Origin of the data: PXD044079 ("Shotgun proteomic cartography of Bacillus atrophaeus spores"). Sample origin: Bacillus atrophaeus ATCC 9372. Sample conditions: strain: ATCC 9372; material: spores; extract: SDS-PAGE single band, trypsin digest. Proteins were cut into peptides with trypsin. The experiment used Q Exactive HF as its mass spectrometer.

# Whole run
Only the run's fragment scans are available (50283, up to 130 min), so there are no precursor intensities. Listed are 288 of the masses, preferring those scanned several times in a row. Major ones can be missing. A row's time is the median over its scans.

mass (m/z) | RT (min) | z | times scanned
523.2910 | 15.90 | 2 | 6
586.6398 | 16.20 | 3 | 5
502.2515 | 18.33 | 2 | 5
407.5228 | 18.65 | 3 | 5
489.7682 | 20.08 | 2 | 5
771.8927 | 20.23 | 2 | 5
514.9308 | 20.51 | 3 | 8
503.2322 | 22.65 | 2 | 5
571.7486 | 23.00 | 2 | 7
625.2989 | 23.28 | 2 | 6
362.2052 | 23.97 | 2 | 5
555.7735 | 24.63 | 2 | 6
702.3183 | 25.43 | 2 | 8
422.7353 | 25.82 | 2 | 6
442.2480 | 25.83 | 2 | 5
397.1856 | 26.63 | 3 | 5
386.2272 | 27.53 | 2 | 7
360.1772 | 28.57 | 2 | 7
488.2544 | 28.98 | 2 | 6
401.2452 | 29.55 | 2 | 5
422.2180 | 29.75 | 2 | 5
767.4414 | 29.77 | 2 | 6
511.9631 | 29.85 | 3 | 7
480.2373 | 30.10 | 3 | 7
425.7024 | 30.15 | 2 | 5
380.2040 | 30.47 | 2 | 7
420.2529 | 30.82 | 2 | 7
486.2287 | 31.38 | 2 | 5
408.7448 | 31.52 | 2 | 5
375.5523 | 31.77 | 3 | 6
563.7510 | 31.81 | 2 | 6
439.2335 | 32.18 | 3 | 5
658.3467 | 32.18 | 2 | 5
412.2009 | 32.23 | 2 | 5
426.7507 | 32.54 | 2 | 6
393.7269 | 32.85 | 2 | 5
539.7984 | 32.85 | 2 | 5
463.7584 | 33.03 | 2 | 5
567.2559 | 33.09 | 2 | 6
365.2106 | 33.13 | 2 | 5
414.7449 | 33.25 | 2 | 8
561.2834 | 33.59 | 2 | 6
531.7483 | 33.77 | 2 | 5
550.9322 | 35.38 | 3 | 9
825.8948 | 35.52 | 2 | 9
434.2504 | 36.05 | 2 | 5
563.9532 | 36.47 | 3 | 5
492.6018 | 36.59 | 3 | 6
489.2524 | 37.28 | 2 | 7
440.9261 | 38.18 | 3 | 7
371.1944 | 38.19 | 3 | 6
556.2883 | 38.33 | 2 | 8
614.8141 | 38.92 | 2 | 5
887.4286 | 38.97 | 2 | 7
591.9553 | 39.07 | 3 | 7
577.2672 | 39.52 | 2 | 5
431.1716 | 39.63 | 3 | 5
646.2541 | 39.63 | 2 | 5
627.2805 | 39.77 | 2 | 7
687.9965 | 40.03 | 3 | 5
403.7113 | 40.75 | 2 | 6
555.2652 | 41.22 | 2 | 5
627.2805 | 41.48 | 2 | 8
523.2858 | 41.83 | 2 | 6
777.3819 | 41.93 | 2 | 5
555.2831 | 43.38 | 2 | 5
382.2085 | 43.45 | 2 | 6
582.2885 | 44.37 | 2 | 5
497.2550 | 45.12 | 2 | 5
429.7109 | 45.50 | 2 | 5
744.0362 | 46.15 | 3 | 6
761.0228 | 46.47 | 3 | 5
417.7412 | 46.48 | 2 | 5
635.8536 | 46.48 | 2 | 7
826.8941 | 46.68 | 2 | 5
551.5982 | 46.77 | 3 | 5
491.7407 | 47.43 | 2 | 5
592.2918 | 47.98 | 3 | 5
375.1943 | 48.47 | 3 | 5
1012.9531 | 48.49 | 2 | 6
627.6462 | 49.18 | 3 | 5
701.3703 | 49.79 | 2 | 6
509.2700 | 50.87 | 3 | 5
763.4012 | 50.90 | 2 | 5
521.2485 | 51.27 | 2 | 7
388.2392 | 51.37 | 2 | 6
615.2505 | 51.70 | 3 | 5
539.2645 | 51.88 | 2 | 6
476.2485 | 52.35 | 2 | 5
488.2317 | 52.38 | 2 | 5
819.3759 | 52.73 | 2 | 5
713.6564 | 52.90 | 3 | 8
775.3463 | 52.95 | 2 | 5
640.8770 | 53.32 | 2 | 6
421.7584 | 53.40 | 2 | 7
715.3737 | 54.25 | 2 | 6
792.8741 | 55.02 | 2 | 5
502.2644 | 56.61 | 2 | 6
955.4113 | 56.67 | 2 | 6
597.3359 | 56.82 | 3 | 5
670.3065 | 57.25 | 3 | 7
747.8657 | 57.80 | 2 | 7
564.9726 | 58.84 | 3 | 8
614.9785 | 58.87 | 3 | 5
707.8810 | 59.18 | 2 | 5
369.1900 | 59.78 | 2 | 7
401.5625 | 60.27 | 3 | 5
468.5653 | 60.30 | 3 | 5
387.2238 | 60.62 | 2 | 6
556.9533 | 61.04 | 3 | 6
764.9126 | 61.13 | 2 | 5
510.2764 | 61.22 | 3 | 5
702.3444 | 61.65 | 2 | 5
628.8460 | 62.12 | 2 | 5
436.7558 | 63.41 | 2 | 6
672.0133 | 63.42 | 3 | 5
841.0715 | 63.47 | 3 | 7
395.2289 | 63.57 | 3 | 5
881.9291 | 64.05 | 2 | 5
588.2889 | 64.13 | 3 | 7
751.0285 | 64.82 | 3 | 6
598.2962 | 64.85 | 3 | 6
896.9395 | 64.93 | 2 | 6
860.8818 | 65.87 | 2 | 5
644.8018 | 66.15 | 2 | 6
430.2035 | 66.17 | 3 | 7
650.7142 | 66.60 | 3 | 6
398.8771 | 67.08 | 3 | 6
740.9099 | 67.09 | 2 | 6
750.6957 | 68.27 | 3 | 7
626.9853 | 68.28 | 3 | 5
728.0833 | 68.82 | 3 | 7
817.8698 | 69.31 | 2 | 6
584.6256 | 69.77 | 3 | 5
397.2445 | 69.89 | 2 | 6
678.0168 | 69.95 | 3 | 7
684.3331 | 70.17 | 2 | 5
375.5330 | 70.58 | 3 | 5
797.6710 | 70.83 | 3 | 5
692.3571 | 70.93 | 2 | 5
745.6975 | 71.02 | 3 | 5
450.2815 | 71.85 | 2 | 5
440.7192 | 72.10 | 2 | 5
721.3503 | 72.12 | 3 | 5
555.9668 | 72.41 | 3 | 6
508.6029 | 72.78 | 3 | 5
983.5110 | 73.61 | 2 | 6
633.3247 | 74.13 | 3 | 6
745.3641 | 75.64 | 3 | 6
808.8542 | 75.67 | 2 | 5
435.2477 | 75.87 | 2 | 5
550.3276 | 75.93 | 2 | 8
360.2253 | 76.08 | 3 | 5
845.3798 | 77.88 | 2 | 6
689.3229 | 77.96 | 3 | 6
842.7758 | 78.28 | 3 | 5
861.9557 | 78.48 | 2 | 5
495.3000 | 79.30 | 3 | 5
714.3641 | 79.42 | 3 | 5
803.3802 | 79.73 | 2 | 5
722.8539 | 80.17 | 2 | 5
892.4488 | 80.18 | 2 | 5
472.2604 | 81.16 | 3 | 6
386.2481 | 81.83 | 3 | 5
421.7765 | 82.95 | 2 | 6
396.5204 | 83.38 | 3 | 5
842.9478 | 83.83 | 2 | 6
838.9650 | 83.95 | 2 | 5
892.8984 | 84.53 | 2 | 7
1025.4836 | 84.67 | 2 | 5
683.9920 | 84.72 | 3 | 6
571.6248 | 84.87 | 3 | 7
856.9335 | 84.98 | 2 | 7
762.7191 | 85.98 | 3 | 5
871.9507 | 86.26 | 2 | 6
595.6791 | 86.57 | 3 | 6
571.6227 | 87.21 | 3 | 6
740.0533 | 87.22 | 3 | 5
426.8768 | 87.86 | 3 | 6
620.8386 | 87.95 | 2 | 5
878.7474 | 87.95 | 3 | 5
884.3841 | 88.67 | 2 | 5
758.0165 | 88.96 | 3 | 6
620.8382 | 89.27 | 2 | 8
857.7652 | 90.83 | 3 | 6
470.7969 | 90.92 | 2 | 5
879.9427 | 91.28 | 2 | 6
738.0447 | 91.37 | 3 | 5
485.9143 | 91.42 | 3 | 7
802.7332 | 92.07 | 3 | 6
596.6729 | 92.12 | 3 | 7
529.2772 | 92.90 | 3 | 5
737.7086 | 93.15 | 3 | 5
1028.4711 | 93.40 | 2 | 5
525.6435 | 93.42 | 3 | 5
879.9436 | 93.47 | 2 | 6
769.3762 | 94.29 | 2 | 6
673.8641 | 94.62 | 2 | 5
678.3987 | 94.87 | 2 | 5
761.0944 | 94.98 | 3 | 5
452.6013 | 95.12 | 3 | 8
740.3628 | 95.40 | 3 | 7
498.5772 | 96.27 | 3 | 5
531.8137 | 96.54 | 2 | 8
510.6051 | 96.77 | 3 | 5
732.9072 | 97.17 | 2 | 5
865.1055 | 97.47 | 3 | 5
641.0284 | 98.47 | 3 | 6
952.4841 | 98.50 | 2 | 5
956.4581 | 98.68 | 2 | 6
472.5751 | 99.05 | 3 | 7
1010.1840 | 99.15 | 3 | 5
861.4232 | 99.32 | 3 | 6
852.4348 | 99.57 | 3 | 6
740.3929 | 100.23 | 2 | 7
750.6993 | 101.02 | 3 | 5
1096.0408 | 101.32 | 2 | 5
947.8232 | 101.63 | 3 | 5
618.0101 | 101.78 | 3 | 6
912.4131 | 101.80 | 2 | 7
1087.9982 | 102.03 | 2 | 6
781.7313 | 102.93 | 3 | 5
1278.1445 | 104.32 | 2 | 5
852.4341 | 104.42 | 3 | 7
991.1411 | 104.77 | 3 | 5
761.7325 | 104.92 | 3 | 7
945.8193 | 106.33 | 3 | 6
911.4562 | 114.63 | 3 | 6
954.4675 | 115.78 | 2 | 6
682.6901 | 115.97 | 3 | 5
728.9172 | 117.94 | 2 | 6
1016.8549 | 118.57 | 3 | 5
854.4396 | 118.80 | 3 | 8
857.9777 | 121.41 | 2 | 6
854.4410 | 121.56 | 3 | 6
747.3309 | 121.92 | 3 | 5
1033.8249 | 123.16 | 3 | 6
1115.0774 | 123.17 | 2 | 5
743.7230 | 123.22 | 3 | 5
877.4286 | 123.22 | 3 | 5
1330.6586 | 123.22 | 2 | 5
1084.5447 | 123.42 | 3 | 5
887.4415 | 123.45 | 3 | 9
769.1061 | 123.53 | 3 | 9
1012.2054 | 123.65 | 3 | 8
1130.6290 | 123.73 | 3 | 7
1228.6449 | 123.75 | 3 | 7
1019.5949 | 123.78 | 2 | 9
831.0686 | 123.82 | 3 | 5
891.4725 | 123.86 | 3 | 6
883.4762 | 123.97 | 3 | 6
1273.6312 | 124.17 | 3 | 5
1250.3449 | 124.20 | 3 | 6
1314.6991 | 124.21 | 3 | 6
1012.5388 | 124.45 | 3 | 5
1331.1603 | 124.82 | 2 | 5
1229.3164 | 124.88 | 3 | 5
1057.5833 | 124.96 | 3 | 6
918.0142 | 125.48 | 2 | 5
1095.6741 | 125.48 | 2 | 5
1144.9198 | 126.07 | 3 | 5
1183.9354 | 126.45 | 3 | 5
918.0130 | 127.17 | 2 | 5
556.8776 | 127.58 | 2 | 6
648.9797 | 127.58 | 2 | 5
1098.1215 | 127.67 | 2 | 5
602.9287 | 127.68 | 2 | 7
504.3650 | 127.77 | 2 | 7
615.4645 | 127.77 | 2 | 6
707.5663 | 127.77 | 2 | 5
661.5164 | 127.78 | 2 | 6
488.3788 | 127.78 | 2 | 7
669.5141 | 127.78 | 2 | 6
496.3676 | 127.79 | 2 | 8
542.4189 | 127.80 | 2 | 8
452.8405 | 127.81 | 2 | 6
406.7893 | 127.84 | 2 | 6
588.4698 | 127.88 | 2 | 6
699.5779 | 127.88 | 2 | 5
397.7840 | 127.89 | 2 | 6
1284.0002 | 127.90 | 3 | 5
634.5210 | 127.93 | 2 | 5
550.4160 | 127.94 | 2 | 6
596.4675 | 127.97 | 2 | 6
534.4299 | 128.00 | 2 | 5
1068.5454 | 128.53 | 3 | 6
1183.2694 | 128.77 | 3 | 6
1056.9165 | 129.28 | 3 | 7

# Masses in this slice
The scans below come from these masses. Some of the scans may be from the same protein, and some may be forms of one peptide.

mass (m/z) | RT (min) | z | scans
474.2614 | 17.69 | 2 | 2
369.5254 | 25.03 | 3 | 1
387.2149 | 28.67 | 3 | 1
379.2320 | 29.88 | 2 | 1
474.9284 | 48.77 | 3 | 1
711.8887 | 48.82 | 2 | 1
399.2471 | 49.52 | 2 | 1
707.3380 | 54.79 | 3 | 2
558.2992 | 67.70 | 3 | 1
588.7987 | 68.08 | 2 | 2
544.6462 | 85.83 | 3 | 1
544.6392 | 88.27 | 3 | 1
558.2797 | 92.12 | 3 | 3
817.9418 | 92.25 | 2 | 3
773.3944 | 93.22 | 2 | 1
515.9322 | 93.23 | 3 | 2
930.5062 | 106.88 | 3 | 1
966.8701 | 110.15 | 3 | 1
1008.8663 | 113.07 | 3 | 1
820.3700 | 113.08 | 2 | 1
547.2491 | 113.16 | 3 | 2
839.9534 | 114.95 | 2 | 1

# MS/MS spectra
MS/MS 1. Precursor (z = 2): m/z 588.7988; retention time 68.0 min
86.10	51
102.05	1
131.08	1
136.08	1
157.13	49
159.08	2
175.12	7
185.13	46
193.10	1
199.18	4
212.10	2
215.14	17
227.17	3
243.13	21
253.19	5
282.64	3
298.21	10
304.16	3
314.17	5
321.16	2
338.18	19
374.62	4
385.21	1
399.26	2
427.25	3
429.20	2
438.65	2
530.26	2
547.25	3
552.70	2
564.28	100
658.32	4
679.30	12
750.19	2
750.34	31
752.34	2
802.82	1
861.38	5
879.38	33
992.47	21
Potential peptides:
1) ALLEADPEYR 99%
Peak labels:
86.10	51	L/I immonium
102.05	1	E immonium
131.08	1	n/a
136.08	1	Y immonium
157.13	49	a2
159.08	2	n/a
175.12	7	y1
185.13	46	b2
193.10	1	n/a
199.18	4	internal LL-CO
212.10	2	n/a
215.14	17	internal LE-CO
227.17	3	internal LL
243.13	21	internal LE
253.19	5	n/a
282.64	3	n/a
298.21	10	b3
304.16	3	n/a
314.17	5	internal LEA
321.16	2	y2-NH3
338.18	19	y2
374.62	4	n/a
385.21	1	n/a
399.26	2	a4
427.25	3	b4
429.20	2	internal LEAD
438.65	2	n/a
530.26	2	n/a
547.25	3	y4-NH3
552.70	2	n/a
564.28	100	y4
658.32	4	n/a
679.30	12	y5
750.19	2	n/a
750.34	31	y6
752.34	2	n/a
802.82	1	n/a
861.38	5	y7-H2O
879.38	33	y7
992.47	21	y8

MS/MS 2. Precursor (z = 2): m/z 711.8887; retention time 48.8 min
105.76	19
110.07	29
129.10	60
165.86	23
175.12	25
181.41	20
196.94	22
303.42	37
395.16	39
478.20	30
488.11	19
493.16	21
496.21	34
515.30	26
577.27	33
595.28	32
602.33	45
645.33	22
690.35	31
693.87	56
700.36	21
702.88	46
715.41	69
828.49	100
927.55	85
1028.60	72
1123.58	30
Potential peptides:
1) EAGHTVIISGPVSR 90%
Peak labels:
105.76	19	n/a
110.07	29	H immonium
129.10	60	n/a
165.86	23	n/a
175.12	25	y1
181.41	20	n/a
196.94	22	n/a
303.42	37	n/a
395.16	39	b4
478.20	30	b5-H2O
488.11	19	n/a
493.16	21	n/a
496.21	34	b5
515.30	26	n/a
577.27	33	b6-H2O
595.28	32	b6
602.33	45	y6
645.33	22	n/a
690.35	31	b7-H2O
693.87	56	n/a
700.36	21	n/a
702.88	46	precursor-H2O++
715.41	69	y7
828.49	100	y8
927.55	85	y9
1028.60	72	y10
1123.58	30	n/a

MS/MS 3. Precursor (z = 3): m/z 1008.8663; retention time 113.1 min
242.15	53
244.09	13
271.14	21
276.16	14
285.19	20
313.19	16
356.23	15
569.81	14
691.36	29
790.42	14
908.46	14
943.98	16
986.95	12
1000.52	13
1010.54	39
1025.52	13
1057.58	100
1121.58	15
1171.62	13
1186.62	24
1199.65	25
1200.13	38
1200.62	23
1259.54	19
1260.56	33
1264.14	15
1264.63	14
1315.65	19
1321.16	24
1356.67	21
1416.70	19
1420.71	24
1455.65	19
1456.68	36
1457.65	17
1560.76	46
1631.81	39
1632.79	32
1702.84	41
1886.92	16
Potential peptides:
1) AIGAANEGVELLALAAGSTEEPGLVTAKDEK 99%
Peak labels:
242.15	53	b3
244.09	13	internal NE
271.14	21	n/a
276.16	14	y2
285.19	20	a4
313.19	16	b4
356.23	15	n/a
569.81	14	n/a
691.36	29	y6
790.42	14	y7
908.46	14	y18++
943.98	16	y19++
986.95	12	n/a
1000.52	13	y20++
1010.54	39	n/a
1025.52	13	b11
1057.58	100	y10
1121.58	15	y22++
1171.62	13	n/a
1186.62	24	y11
1199.65	25	y24++
1200.13	38	n/a
1200.62	23	n/a
1259.54	19	n/a
1260.56	33	n/a
1264.14	15	y25++
1264.63	14	n/a
1315.65	19	y12
1321.16	24	y26++
1356.67	21	y27++
1416.70	19	y13
1420.71	24	y29++
1455.65	19	n/a
1456.68	36	n/a
1457.65	17	n/a
1560.76	46	y15
1631.81	39	y16
1632.79	32	n/a
1702.84	41	y17
1886.92	16	y19

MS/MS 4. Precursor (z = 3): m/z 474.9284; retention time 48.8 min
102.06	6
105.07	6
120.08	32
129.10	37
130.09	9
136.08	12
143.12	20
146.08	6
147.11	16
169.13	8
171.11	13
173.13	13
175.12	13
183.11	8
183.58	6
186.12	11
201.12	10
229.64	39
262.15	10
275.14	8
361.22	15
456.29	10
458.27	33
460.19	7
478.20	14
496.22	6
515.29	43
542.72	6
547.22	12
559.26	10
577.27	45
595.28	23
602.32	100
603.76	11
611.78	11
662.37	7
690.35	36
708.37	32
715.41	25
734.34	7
Same neutral mass as scan 2, in a different charge state and at about the same time. The peaks in common include that scan's b5, b6, y1, y6 and y7.
Potential peptides:
1) EAGHTVIISGPVSR 99%
Peak labels:
102.06	6	a1
105.07	6	n/a
120.08	32	n/a
129.10	37	n/a
130.09	9	n/a
136.08	12	n/a
143.12	20	n/a
146.08	6	n/a
147.11	16	n/a
169.13	8	n/a
171.11	13	n/a
173.13	13	internal TV-CO
175.12	13	y1
183.11	8	internal TV-H2O
183.58	6	n/a
186.12	11	n/a
201.12	10	internal TV
229.64	39	y4++
262.15	10	y2
275.14	8	n/a
361.22	15	y3
456.29	10	n/a
458.27	33	y4
460.19	7	n/a
478.20	14	b5-H2O
496.22	6	b5
515.29	43	y5
542.72	6	n/a
547.22	12	n/a
559.26	10	n/a
577.27	45	b6-H2O
595.28	23	b6
602.32	100	y6
603.76	11	n/a
611.78	11	n/a
662.37	7	n/a
690.35	36	b7-H2O
708.37	32	b7
715.41	25	y7
734.34	7	n/a

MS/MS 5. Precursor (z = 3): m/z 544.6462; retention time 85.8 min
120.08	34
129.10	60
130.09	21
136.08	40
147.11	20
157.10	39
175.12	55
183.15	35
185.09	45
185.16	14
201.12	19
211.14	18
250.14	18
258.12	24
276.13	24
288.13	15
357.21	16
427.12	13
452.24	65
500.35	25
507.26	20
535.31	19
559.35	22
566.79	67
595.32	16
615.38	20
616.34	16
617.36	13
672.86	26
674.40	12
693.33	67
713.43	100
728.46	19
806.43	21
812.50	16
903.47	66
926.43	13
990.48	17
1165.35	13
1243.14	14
Potential peptides:
1) RRGELYELDIVLR 99%
Peak labels:
120.08	34	n/a
129.10	60	n/a
130.09	21	n/a
136.08	40	Y immonium
147.11	20	n/a
157.10	39	n/a
175.12	55	y1
183.15	35	n/a
185.09	45	n/a
185.16	14	n/a
201.12	19	n/a
211.14	18	n/a
250.14	18	b4++
258.12	24	n/a
276.13	24	n/a
288.13	15	n/a
357.21	16	n/a
427.12	13	n/a
452.24	65	n/a
500.35	25	y4
507.26	20	n/a
535.31	19	n/a
559.35	22	n/a
566.79	67	b9++
595.32	16	b5-NH3
615.38	20	y5
616.34	16	n/a
617.36	13	n/a
672.86	26	b11++
674.40	12	n/a
693.33	67	n/a
713.43	100	n/a
728.46	19	y6
806.43	21	n/a
812.50	16	n/a
903.47	66	n/a
926.43	13	n/a
990.48	17	n/a
1165.35	13	n/a
1243.14	14	n/a

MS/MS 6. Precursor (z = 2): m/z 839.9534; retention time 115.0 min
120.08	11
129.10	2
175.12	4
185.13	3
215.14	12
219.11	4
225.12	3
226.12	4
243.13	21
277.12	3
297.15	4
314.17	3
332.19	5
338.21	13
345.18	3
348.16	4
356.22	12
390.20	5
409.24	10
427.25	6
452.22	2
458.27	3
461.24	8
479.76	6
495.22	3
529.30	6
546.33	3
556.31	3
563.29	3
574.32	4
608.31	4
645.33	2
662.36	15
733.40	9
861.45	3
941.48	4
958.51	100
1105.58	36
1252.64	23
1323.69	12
Potential peptides:
1) ELLAFFPQAPIYNR 99%
Peak labels:
120.08	11	F immonium
129.10	2	n/a
175.12	4	y1
185.13	3	internal LA
215.14	12	a2
219.11	4	internal AF
225.12	3	b2-H2O
226.12	4	internal PQ
243.13	21	b2
277.12	3	n/a
297.15	4	internal PQA
314.17	3	n/a
332.19	5	internal LAF
338.21	13	b3-H2O
345.18	3	n/a
348.16	4	n/a
356.22	12	b3
390.20	5	n/a
409.24	10	b4-H2O
427.25	6	b4
452.22	2	y3
458.27	3	n/a
461.24	8	n/a
479.76	6	y8++
495.22	3	n/a
529.30	6	n/a
546.33	3	a5
556.31	3	b5-H2O
563.29	3	n/a
574.32	4	b5
608.31	4	n/a
645.33	2	y5-NH3
662.36	15	y5
733.40	9	y6
861.45	3	y7
941.48	4	y8-NH3
958.51	100	y8
1105.58	36	y9
1252.64	23	y10
1323.69	12	y11

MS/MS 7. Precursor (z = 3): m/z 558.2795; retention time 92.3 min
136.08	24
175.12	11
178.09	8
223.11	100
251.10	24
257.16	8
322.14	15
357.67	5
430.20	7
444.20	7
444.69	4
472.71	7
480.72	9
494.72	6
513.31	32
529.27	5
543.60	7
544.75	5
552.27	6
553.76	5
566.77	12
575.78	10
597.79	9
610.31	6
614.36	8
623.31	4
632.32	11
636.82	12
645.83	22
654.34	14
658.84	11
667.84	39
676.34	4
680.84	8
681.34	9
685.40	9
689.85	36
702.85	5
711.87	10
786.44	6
Potential peptides:
1) SYAIAITETATPQLR with a calcium ion in place of two protons (+37.947 Da); the site is not settled 90%
Peak labels:
136.08	24	Y immonium
175.12	11	y1
178.09	8	n/a
223.11	100	a2
251.10	24	b2
257.16	8	y4++
322.14	15	b3
357.67	5	n/a
430.20	7	n/a
444.20	7	n/a
444.69	4	n/a
472.71	7	n/a
480.72	9	n/a
494.72	6	n/a
513.31	32	y4
529.27	5	y14+++
543.60	7	n/a
544.75	5	n/a
552.27	6	precursor-H2O+++
553.76	5	n/a
566.77	12	n/a
575.78	10	n/a
597.79	9	n/a
610.31	6	n/a
614.36	8	y5
623.31	4	n/a
632.32	11	n/a
636.82	12	n/a
645.83	22	n/a
654.34	14	n/a
658.84	11	n/a
667.84	39	y12-NH3++
676.34	4	y12++
680.84	8	n/a
681.34	9	n/a
685.40	9	y6
689.85	36	n/a
702.85	5	y13-H2O++
711.87	10	y13++
786.44	6	y7

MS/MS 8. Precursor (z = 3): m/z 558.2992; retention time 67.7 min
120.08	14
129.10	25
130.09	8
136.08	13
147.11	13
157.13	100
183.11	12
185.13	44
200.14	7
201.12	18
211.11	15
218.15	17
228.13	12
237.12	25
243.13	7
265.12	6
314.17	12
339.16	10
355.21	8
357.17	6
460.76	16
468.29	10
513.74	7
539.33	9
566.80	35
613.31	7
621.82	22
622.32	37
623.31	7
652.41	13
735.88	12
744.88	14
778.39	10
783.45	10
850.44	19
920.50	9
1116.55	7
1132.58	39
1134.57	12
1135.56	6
Potential peptides:
1) ALEVQPDHMLALHAK 99%
Peak labels:
120.08	14	n/a
129.10	25	y1-H2O
130.09	8	y1-NH3
136.08	13	n/a
147.11	13	y1
157.13	100	a2
183.11	12	n/a
185.13	44	b2
200.14	7	y2-H2O
201.12	18	y2-NH3
211.11	15	n/a
218.15	17	y2
228.13	12	internal VQ
237.12	25	n/a
243.13	7	internal LE
265.12	6	n/a
314.17	12	b3
339.16	10	n/a
355.21	8	y3
357.17	6	n/a
460.76	16	y8++
468.29	10	y4
513.74	7	n/a
539.33	9	y5
566.80	35	y10++
613.31	7	n/a
621.82	22	y11-H2O++
622.32	37	y11-NH3++
623.31	7	n/a
652.41	13	y6
735.88	12	y13-H2O++
744.88	14	y13++
778.39	10	n/a
783.45	10	y7
850.44	19	n/a
920.50	9	y8
1116.55	7	b10-H2O
1132.58	39	y10
1134.57	12	b10
1135.56	6	n/a

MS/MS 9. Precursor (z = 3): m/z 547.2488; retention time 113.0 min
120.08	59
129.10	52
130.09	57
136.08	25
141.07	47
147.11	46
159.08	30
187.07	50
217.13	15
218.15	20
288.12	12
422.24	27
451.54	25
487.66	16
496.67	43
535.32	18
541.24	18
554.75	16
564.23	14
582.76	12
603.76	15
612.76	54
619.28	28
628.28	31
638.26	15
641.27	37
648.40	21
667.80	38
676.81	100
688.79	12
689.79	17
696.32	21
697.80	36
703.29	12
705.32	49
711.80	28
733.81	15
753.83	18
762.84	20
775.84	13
Potential peptides:
1) ADTPFYSGDLLGFAK with a calcium ion in place of two protons (+37.947 Da); the site is not settled 90%
Peak labels:
120.08	59	F immonium
129.10	52	y1-H2O
130.09	57	y1-NH3
136.08	25	Y immonium
141.07	47	n/a
147.11	46	y1
159.08	30	a2
187.07	50	b2
217.13	15	n/a
218.15	20	y2
288.12	12	b3
422.24	27	y4
451.54	25	y12+++
487.66	16	n/a
496.67	43	n/a
535.32	18	y5
541.24	18	precursor-H2O+++
554.75	16	y10++
564.23	14	n/a
582.76	12	n/a
603.76	15	n/a
612.76	54	n/a
619.28	28	y11-H2O++
628.28	31	y11++
638.26	15	n/a
641.27	37	n/a
648.40	21	y6
667.80	38	y12-H2O++
676.81	100	y12++
688.79	12	n/a
689.79	17	n/a
696.32	21	n/a
697.80	36	n/a
703.29	12	n/a
705.32	49	n/a
711.80	28	n/a
733.81	15	n/a
753.83	18	n/a
762.84	20	n/a
775.84	13	y14-H2O++

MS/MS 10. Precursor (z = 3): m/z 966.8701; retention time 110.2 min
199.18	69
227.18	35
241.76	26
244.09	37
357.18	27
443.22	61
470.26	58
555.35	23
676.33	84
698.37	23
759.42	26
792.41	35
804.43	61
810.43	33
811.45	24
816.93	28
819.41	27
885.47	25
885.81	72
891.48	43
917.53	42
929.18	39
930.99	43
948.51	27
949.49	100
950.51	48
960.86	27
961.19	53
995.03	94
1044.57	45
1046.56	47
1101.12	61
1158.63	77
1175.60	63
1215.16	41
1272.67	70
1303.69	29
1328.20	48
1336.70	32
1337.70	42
Potential peptides: not identified

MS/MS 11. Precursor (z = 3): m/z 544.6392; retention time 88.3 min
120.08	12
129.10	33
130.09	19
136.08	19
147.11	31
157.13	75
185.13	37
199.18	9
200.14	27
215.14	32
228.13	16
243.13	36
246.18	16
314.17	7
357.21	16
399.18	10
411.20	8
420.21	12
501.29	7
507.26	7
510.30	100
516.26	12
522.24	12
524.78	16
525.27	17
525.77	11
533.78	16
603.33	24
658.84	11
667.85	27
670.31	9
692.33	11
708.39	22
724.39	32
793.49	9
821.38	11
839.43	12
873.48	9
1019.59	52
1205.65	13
Relative to scan 1, this peptide measures about 455.31 Da heavier. The peaks in common include scan 1's b2. Moved by the same mass: that scan's y2 to 793.49 (y6 here), y4 to 1019.59 (y8 here), y6 to 1205.65 (y10 here).
Potential peptides:
1) ALLEADPEYRLTLK 90%
Peak labels:
120.08	12	n/a
129.10	33	y1-H2O
130.09	19	y1-NH3
136.08	19	Y immonium
147.11	31	y1
157.13	75	a2
185.13	37	b2
199.18	9	n/a
200.14	27	n/a
215.14	32	internal LT
228.13	16	n/a
243.13	36	internal LE
246.18	16	n/a
314.17	7	internal LEA
357.21	16	n/a
399.18	10	n/a
411.20	8	n/a
420.21	12	n/a
501.29	7	y8-H2O++
507.26	7	n/a
510.30	100	y8++
516.26	12	n/a
522.24	12	n/a
524.78	16	n/a
525.27	17	n/a
525.77	11	n/a
533.78	16	n/a
603.33	24	y10++
658.84	11	y11-H2O++
667.85	27	y11++
670.31	9	n/a
692.33	11	n/a
708.39	22	n/a
724.39	32	y12++
793.49	9	y6
821.38	11	n/a
839.43	12	n/a
873.48	9	n/a
1019.59	52	y8
1205.65	13	y10

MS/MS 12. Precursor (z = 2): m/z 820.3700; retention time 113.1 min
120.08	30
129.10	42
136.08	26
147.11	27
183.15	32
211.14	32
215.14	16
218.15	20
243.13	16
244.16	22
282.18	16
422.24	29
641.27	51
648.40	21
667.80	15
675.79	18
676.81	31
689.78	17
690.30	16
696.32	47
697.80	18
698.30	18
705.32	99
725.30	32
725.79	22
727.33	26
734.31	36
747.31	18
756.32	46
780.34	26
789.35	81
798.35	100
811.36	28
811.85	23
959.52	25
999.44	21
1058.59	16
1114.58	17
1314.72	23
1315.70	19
Potential peptides:
1) ADTPFYSGDLLGFAK with a calcium ion in place of two protons (+37.947 Da) (unlocalised) 40%
Peak labels:
120.08	30	F immonium
129.10	42	y1-H2O
136.08	26	Y immonium
147.11	27	y1
183.15	32	n/a
211.14	32	n/a
215.14	16	n/a
218.15	20	y2
243.13	16	n/a
244.16	22	n/a
282.18	16	n/a
422.24	29	y4
641.27	51	n/a
648.40	21	y6
667.80	15	y12-H2O++
675.79	18	n/a
676.81	31	y12++
689.78	17	n/a
690.30	16	n/a
696.32	47	n/a
697.80	18	n/a
698.30	18	n/a
705.32	99	n/a
725.30	32	n/a
725.79	22	n/a
727.33	26	y13++
734.31	36	n/a
747.31	18	n/a
756.32	46	n/a
780.34	26	n/a
789.35	81	n/a
798.35	100	n/a
811.36	28	precursor-H2O++
811.85	23	precursor-NH3++
959.52	25	n/a
999.44	21	n/a
1058.59	16	n/a
1114.58	17	n/a
1314.72	23	n/a
1315.70	19	n/a

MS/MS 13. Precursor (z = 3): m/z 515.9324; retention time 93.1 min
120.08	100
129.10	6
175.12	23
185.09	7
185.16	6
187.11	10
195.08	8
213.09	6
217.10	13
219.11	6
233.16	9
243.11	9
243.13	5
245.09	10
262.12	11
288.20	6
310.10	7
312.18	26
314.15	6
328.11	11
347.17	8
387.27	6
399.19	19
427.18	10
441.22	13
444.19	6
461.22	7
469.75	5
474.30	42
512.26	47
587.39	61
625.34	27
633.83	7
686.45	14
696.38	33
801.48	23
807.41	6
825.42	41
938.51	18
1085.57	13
Potential peptides:
1) FNQAFIEAIAEHR 99%
Peak labels:
120.08	100	F immonium
129.10	6	n/a
175.12	23	y1
185.09	7	n/a
185.16	6	n/a
187.11	10	n/a
195.08	8	n/a
213.09	6	n/a
217.10	13	n/a
219.11	6	internal AF
233.16	9	n/a
243.11	9	internal NQ
243.13	5	internal IE
245.09	10	b2-NH3
262.12	11	b2
288.20	6	n/a
310.10	7	n/a
312.18	26	y2
314.15	6	internal NQA
328.11	11	n/a
347.17	8	internal QAF
387.27	6	n/a
399.19	19	n/a
427.18	10	n/a
441.22	13	y3
444.19	6	b4-NH3
461.22	7	n/a
469.75	5	y8++
474.30	42	n/a
512.26	47	y4
587.39	61	n/a
625.34	27	y5
633.83	7	y11-H2O++
686.45	14	n/a
696.38	33	y6
801.48	23	n/a
807.41	6	y7-H2O
825.42	41	y7
938.51	18	y8
1085.57	13	y9

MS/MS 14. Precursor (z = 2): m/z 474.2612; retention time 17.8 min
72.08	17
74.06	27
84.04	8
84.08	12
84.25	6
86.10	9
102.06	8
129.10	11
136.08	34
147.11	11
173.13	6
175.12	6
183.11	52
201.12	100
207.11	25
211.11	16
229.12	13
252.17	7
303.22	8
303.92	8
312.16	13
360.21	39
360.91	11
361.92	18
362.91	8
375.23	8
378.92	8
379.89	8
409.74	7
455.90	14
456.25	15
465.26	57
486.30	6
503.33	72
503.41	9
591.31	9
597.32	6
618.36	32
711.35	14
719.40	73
Potential peptides:
1) EVTDSRLK 99%
Peak labels:
72.08	17	V immonium
74.06	27	T immonium
84.04	8	E-H2O immonium
84.08	12	K-NH3 immonium
84.25	6	n/a
86.10	9	L/I immonium
102.06	8	a1
129.10	11	y1-H2O
136.08	34	n/a
147.11	11	y1
173.13	6	n/a
175.12	6	n/a
183.11	52	n/a
201.12	100	a2
207.11	25	n/a
211.11	16	b2-H2O
229.12	13	b2
252.17	7	y4++
303.22	8	n/a
303.92	8	n/a
312.16	13	b3-H2O
360.21	39	y6++
360.91	11	n/a
361.92	18	n/a
362.91	8	n/a
375.23	8	n/a
378.92	8	n/a
379.89	8	n/a
409.74	7	y7++
455.90	14	n/a
456.25	15	n/a
465.26	57	precursor-H2O++
486.30	6	y4-NH3
503.33	72	y4
503.41	9	n/a
591.31	9	n/a
597.32	6	n/a
618.36	32	y5
711.35	14	n/a
719.40	73	y6

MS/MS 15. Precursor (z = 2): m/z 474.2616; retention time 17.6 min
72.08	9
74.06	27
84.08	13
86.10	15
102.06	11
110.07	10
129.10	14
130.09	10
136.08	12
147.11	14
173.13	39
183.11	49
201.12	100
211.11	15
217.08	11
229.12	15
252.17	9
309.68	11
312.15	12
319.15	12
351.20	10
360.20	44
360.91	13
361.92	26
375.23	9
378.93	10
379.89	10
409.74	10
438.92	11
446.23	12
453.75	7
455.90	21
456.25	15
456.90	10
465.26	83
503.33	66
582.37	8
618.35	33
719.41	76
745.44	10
Same precursor as scan 14 and at about the same time. The peaks in common include that scan's b2, y1, y4, y4++, y5, y6, y6++ and y7++.
Potential peptides:
1) EVTDSRLK 99%
Peak labels:
72.08	9	V immonium
74.06	27	T immonium
84.08	13	K-NH3 immonium
86.10	15	L/I immonium
102.06	11	a1
110.07	10	n/a
129.10	14	y1-H2O
130.09	10	y1-NH3
136.08	12	n/a
147.11	14	y1
173.13	39	n/a
183.11	49	n/a
201.12	100	a2
211.11	15	b2-H2O
217.08	11	internal TD
229.12	15	b2
252.17	9	y4++
309.68	11	y5++
312.15	12	b3-H2O
319.15	12	n/a
351.20	10	y6-H2O++
360.20	44	y6++
360.91	13	n/a
361.92	26	n/a
375.23	9	n/a
378.93	10	n/a
379.89	10	n/a
409.74	10	y7++
438.92	11	n/a
446.23	12	n/a
453.75	7	n/a
455.90	21	n/a
456.25	15	n/a
456.90	10	n/a
465.26	83	precursor-H2O++
503.33	66	y4
582.37	8	n/a
618.35	33	y5
719.41	76	y6
745.44	10	n/a

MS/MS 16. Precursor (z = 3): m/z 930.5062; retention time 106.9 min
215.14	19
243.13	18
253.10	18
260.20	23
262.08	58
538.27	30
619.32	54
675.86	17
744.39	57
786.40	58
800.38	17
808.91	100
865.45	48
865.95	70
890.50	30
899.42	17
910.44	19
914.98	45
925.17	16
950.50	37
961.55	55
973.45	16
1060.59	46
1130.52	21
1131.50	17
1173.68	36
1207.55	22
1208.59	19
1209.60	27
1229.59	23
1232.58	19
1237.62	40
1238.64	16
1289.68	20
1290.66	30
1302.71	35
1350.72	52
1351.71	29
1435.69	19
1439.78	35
Potential peptides:
1) RTLAWHETLEIHELVAFQANGLIK 90%
Peak labels:
215.14	19	internal TL
243.13	18	internal LE
253.10	18	n/a
260.20	23	y2
262.08	58	n/a
538.27	30	n/a
619.32	54	b10++
675.86	17	b11++
744.39	57	b12++
786.40	58	n/a
800.38	17	b13-NH3++
808.91	100	b13++
865.45	48	b14++
865.95	70	b14++ 13C
890.50	30	y8
899.42	17	n/a
910.44	19	n/a
914.98	45	b15++
925.17	16	n/a
950.50	37	b16++
961.55	55	y9
973.45	16	n/a
1060.59	46	y10
1130.52	21	n/a
1131.50	17	n/a
1173.68	36	y11
1207.55	22	n/a
1208.59	19	n/a
1209.60	27	n/a
1229.59	23	n/a
1232.58	19	n/a
1237.62	40	b10
1238.64	16	n/a
1289.68	20	n/a
1290.66	30	n/a
1302.71	35	y12
1350.72	52	b11
1351.71	29	n/a
1435.69	19	n/a
1439.78	35	y13

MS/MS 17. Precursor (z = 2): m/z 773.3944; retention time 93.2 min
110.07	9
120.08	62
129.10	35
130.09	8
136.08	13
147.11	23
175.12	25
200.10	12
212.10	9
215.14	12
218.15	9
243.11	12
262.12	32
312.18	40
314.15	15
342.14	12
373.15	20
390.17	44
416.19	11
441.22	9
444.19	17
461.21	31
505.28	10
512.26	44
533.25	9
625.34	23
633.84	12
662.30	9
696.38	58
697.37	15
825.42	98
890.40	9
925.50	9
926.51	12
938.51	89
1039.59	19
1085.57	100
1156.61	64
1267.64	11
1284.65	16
The same neutral mass as scan 13, in a different charge state and at about the same time. Shared peaks include that scan's y2, y3, y4, y5, y6, y7, y8 and y9.
Potential peptides:
1) FNQAFIEAIAEHR 99%
Peak labels:
110.07	9	H immonium
120.08	62	F immonium
129.10	35	n/a
130.09	8	n/a
136.08	13	n/a
147.11	23	n/a
175.12	25	y1
200.10	12	internal QA
212.10	9	n/a
215.14	12	n/a
218.15	9	n/a
243.11	12	internal NQ
262.12	32	b2
312.18	40	y2
314.15	15	internal NQA
342.14	12	n/a
373.15	20	b3-NH3
390.17	44	b3
416.19	11	n/a
441.22	9	y3
444.19	17	b4-NH3
461.21	31	b4
505.28	10	n/a
512.26	44	y4
533.25	9	n/a
625.34	23	y5
633.84	12	y11-H2O++
662.30	9	n/a
696.38	58	y6
697.37	15	n/a
825.42	98	y7
890.40	9	n/a
925.50	9	n/a
926.51	12	n/a
938.51	89	y8
1039.59	19	n/a
1085.57	100	y9
1156.61	64	y10
1267.64	11	y11-NH3
1284.65	16	y11

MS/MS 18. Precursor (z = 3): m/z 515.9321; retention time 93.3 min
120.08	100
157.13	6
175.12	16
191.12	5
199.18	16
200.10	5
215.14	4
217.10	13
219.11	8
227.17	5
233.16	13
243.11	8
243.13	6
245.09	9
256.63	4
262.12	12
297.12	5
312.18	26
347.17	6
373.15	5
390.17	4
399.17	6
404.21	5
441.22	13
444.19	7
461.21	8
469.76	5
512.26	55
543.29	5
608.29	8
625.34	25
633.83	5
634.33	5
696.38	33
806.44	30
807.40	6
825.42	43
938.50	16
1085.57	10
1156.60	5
Same neutral mass as scan 17, in a different charge state and at about the same time. Shared peaks include that scan's y3, y4, y5, y6, y7, y8, y9 and y10.
Potential peptides:
1) FNQAFIEAIAEHR 99%
Peak labels:
120.08	100	F immonium
157.13	6	n/a
175.12	16	y1
191.12	5	internal AF-CO
199.18	16	n/a
200.10	5	internal QA
215.14	4	internal IE-CO
217.10	13	n/a
219.11	8	internal AF
227.17	5	n/a
233.16	13	n/a
243.11	8	internal NQ
243.13	6	internal IE
245.09	9	b2-NH3
256.63	4	y4++
262.12	12	b2
297.12	5	n/a
312.18	26	y2
347.17	6	internal QAF
373.15	5	b3-NH3
390.17	4	b3
399.17	6	n/a
404.21	5	y7-H2O++
441.22	13	y3
444.19	7	b4-NH3
461.21	8	b4
469.76	5	y8++
512.26	55	y4
543.29	5	y9++
608.29	8	b5
625.34	25	y5
633.83	5	y11-H2O++
634.33	5	y11-NH3++
696.38	33	y6
806.44	30	n/a
807.40	6	y7-H2O
825.42	43	y7
938.50	16	y8
1085.57	10	y9
1156.60	5	y10

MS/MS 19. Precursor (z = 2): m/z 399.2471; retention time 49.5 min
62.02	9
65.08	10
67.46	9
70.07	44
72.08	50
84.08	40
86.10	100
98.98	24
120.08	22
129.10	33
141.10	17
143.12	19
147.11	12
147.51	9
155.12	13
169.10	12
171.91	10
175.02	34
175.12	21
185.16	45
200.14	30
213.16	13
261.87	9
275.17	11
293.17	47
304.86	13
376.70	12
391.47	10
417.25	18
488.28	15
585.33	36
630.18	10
Potential peptides:
1) VIPAIER 95%
Peak labels:
62.02	9	n/a
65.08	10	n/a
67.46	9	n/a
70.07	44	P immonium
72.08	50	V immonium
84.08	40	n/a
86.10	100	L/I immonium
98.98	24	n/a
120.08	22	n/a
129.10	33	n/a
141.10	17	internal PA-CO
143.12	19	n/a
147.11	12	n/a
147.51	9	n/a
155.12	13	n/a
169.10	12	internal PA
171.91	10	n/a
175.02	34	n/a
175.12	21	y1
185.16	45	a2
200.14	30	n/a
213.16	13	b2
261.87	9	n/a
275.17	11	n/a
293.17	47	y5++
304.86	13	n/a
376.70	12	n/a
391.47	10	n/a
417.25	18	y3
488.28	15	y4
585.33	36	y5
630.18	10	n/a

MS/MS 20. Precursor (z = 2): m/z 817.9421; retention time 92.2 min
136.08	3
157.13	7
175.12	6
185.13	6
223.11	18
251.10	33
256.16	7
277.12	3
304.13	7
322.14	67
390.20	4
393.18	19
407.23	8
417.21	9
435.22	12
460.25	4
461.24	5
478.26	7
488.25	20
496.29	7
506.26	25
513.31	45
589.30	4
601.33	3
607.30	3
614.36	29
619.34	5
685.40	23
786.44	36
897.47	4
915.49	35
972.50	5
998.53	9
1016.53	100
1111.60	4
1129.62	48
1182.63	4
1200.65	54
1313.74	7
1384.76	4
Relative to scan 7, the neutral mass is about 37.95 Da lighter. Recurring here: that scan's b2, b3, y1, y4, y5, y6 and y7.
Potential peptides:
1) SYAIAITETATPQLR 99%
Peak labels:
136.08	3	Y immonium
157.13	7	internal AI-CO
175.12	6	y1
185.13	6	internal AI
223.11	18	a2
251.10	33	b2
256.16	7	internal AIA
277.12	3	n/a
304.13	7	b3-H2O
322.14	67	b3
390.20	4	n/a
393.18	19	n/a
407.23	8	a4
417.21	9	b4-H2O
435.22	12	b4
460.25	4	n/a
461.24	5	n/a
478.26	7	a5
488.25	20	b5-H2O
496.29	7	y4-NH3
506.26	25	b5
513.31	45	y4
589.30	4	n/a
601.33	3	b6-H2O
607.30	3	n/a
614.36	29	y5
619.34	5	b6
685.40	23	y6
786.44	36	y7
897.47	4	y8-H2O
915.49	35	y8
972.50	5	n/a
998.53	9	y9-H2O
1016.53	100	y9
1111.60	4	n/a
1129.62	48	y10
1182.63	4	n/a
1200.65	54	y11
1313.74	7	y12
1384.76	4	n/a

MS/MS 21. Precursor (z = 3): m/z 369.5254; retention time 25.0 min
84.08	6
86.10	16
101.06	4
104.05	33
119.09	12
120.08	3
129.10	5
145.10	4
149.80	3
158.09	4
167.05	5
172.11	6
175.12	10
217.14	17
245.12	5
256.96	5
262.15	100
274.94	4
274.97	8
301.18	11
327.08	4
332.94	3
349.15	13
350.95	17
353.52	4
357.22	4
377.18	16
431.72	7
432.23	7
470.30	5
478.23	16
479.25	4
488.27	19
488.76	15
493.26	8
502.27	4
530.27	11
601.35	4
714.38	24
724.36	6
Potential peptides:
1) MIREVTDSR 99%
Peak labels:
84.08	6	n/a
86.10	16	L/I immonium
101.06	4	n/a
104.05	33	M immonium
119.09	12	n/a
120.08	3	n/a
129.10	5	n/a
145.10	4	n/a
149.80	3	n/a
158.09	4	y1-NH3
167.05	5	n/a
172.11	6	n/a
175.12	10	y1
217.14	17	a2
245.12	5	y2-NH3
256.96	5	n/a
262.15	100	y2
274.94	4	n/a
274.97	8	n/a
301.18	11	n/a
327.08	4	n/a
332.94	3	n/a
349.15	13	n/a
350.95	17	n/a
353.52	4	n/a
357.22	4	n/a
377.18	16	y3
431.72	7	y7++
432.23	7	y7++ 13C
470.30	5	n/a
478.23	16	y4
479.25	4	n/a
488.27	19	y8++
488.76	15	n/a
493.26	8	n/a
502.27	4	n/a
530.27	11	b4
601.35	4	n/a
714.38	24	n/a
724.36	6	n/a

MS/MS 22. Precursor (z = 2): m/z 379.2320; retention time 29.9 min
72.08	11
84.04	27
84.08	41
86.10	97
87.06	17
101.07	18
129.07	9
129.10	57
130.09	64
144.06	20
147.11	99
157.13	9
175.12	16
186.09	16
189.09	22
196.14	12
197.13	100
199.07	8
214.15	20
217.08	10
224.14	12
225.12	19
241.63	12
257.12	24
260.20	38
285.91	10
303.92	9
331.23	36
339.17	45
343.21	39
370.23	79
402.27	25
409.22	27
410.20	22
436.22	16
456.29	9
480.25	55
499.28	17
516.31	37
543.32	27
Potential peptides:
1) QLNAAIK 99%
Peak labels:
72.08	11	n/a
84.04	27	Q-NH3 immonium
84.08	41	K-NH3 immonium
86.10	97	L/I immonium
87.06	17	N immonium
101.07	18	a1
129.07	9	n/a
129.10	57	y1-H2O
130.09	64	y1-NH3
144.06	20	n/a
147.11	99	y1
157.13	9	n/a
175.12	16	n/a
186.09	16	internal NA
189.09	22	n/a
196.14	12	n/a
197.13	100	n/a
199.07	8	n/a
214.15	20	a2
217.08	10	n/a
224.14	12	b2-H2O
225.12	19	b2-NH3
241.63	12	n/a
257.12	24	internal NAA
260.20	38	y2
285.91	10	n/a
303.92	9	n/a
331.23	36	y3
339.17	45	b3-NH3
343.21	39	n/a
370.23	79	precursor-H2O++
402.27	25	y4
409.22	27	b4-H2O
410.20	22	b4-NH3
436.22	16	n/a
456.29	9	n/a
480.25	55	b5-H2O
499.28	17	y5-NH3
516.31	37	y5
543.32	27	n/a

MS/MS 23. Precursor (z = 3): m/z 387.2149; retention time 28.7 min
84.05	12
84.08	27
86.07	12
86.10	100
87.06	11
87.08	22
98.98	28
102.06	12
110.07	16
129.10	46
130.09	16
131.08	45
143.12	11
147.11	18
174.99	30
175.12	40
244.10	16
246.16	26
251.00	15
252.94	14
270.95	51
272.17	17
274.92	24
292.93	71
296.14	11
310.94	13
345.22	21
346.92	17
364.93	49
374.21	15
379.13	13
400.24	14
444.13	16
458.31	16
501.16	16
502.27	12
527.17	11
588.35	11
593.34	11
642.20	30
Potential peptides: unassigned

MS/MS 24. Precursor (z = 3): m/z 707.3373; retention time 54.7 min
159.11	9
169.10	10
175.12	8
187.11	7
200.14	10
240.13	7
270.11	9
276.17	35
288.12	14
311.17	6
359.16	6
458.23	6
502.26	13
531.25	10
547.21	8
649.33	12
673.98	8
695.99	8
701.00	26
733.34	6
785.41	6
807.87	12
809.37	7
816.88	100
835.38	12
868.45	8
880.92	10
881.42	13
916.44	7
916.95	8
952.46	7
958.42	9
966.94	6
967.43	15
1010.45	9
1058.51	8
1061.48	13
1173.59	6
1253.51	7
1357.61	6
Potential peptides: no peptide assigned

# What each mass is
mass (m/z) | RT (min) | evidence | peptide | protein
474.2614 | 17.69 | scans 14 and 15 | EVTDSRLK | Spore coat protein F (A0ABN3ZF13)
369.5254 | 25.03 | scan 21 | MIREVTDSR | Spore coat protein F (A0ABN3ZF13)
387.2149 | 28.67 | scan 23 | unknown | -
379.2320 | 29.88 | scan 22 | QLNAAIK | Spore coat protein F (A0ABN3ZF13)
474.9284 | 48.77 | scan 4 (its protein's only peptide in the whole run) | EAGHTVIISGPVSR | Spore protein (A0ABM5LWM6) (rests on one peptide)
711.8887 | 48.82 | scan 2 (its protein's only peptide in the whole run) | EAGHTVIISGPVSR | Spore protein (A0ABM5LWM6) (rests on one peptide)
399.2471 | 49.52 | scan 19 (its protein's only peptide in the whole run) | VIPAIER | Dihydropteroate synthase (A0ABM5M3B7) (rests on one peptide)
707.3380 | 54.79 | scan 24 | unknown | -
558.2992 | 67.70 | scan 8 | ALEVQPDHMLALHAK | Tetratricopeptide repeat family protein (A0ABM5LZ60)
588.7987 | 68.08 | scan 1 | ALLEADPEYR | rpsI
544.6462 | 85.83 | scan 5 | RRGELYELDIVLR | galT
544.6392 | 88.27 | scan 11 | ALLEADPEYRLTLK | rpsI
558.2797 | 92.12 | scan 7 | SYAIAITETATPQLR, carrying a calcium ion in place of two protons (+37.947 Da) at an undetermined site | Spore coat protein F (A0ABN3ZF13)
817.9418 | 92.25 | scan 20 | SYAIAITETATPQLR | Spore coat protein F (A0ABN3ZF13)
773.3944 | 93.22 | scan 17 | FNQAFIEAIAEHR | Catalase (A0ABM5M350)
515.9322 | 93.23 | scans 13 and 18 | FNQAFIEAIAEHR | Catalase (A0ABM5M350)
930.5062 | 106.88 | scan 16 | RTLAWHETLEIHELVAFQANGLIK | Spore coat protein F (A0ABN3ZF13)
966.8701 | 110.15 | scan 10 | unknown | -
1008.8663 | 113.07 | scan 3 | AIGAANEGVELLALAAGSTEEPGLVTAKDEK | Catalase (A0ABM5M350)
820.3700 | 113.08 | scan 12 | ADTPFYSGDLLGFAK plus a calcium ion in place of two protons (+37.947 Da), site not determined (only a guess) | Spore coat protein F (A0ABN3ZF13), if the peptide is right
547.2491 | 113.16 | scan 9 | ADTPFYSGDLLGFAK and a calcium ion in place of two protons (+37.947 Da), position not fixed by the fragments | Spore coat protein F (A0ABN3ZF13)
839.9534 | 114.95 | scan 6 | ELLAFFPQAPIYNR | Spore coat protein F (A0ABN3ZF13)

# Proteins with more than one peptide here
- Scans 1 and 11: 2 peptides of Small ribosomal subunit protein uS9 (rpsI, A0ABM5M3Q0). These scans cover residues 86-99 of its 130 residues.
- Scans 3, 13, 17 and 18: 2 peptides of Catalase (BATR1942_17545, A0ABM5M350). These scans cover residues 636-666 and 671-683 of its 689 residues.
- Scans 6, 7, 9, 14, 15, 16, 20, 21 and 22: 7 peptides of Spore coat protein F (BATR1942_18365, A0ABN3ZF13). These scans cover residues 5-28, 32-42, 58-71, 79-93, 98-112 and 118-124 of its 162 residues. Scan 12 may belong here too.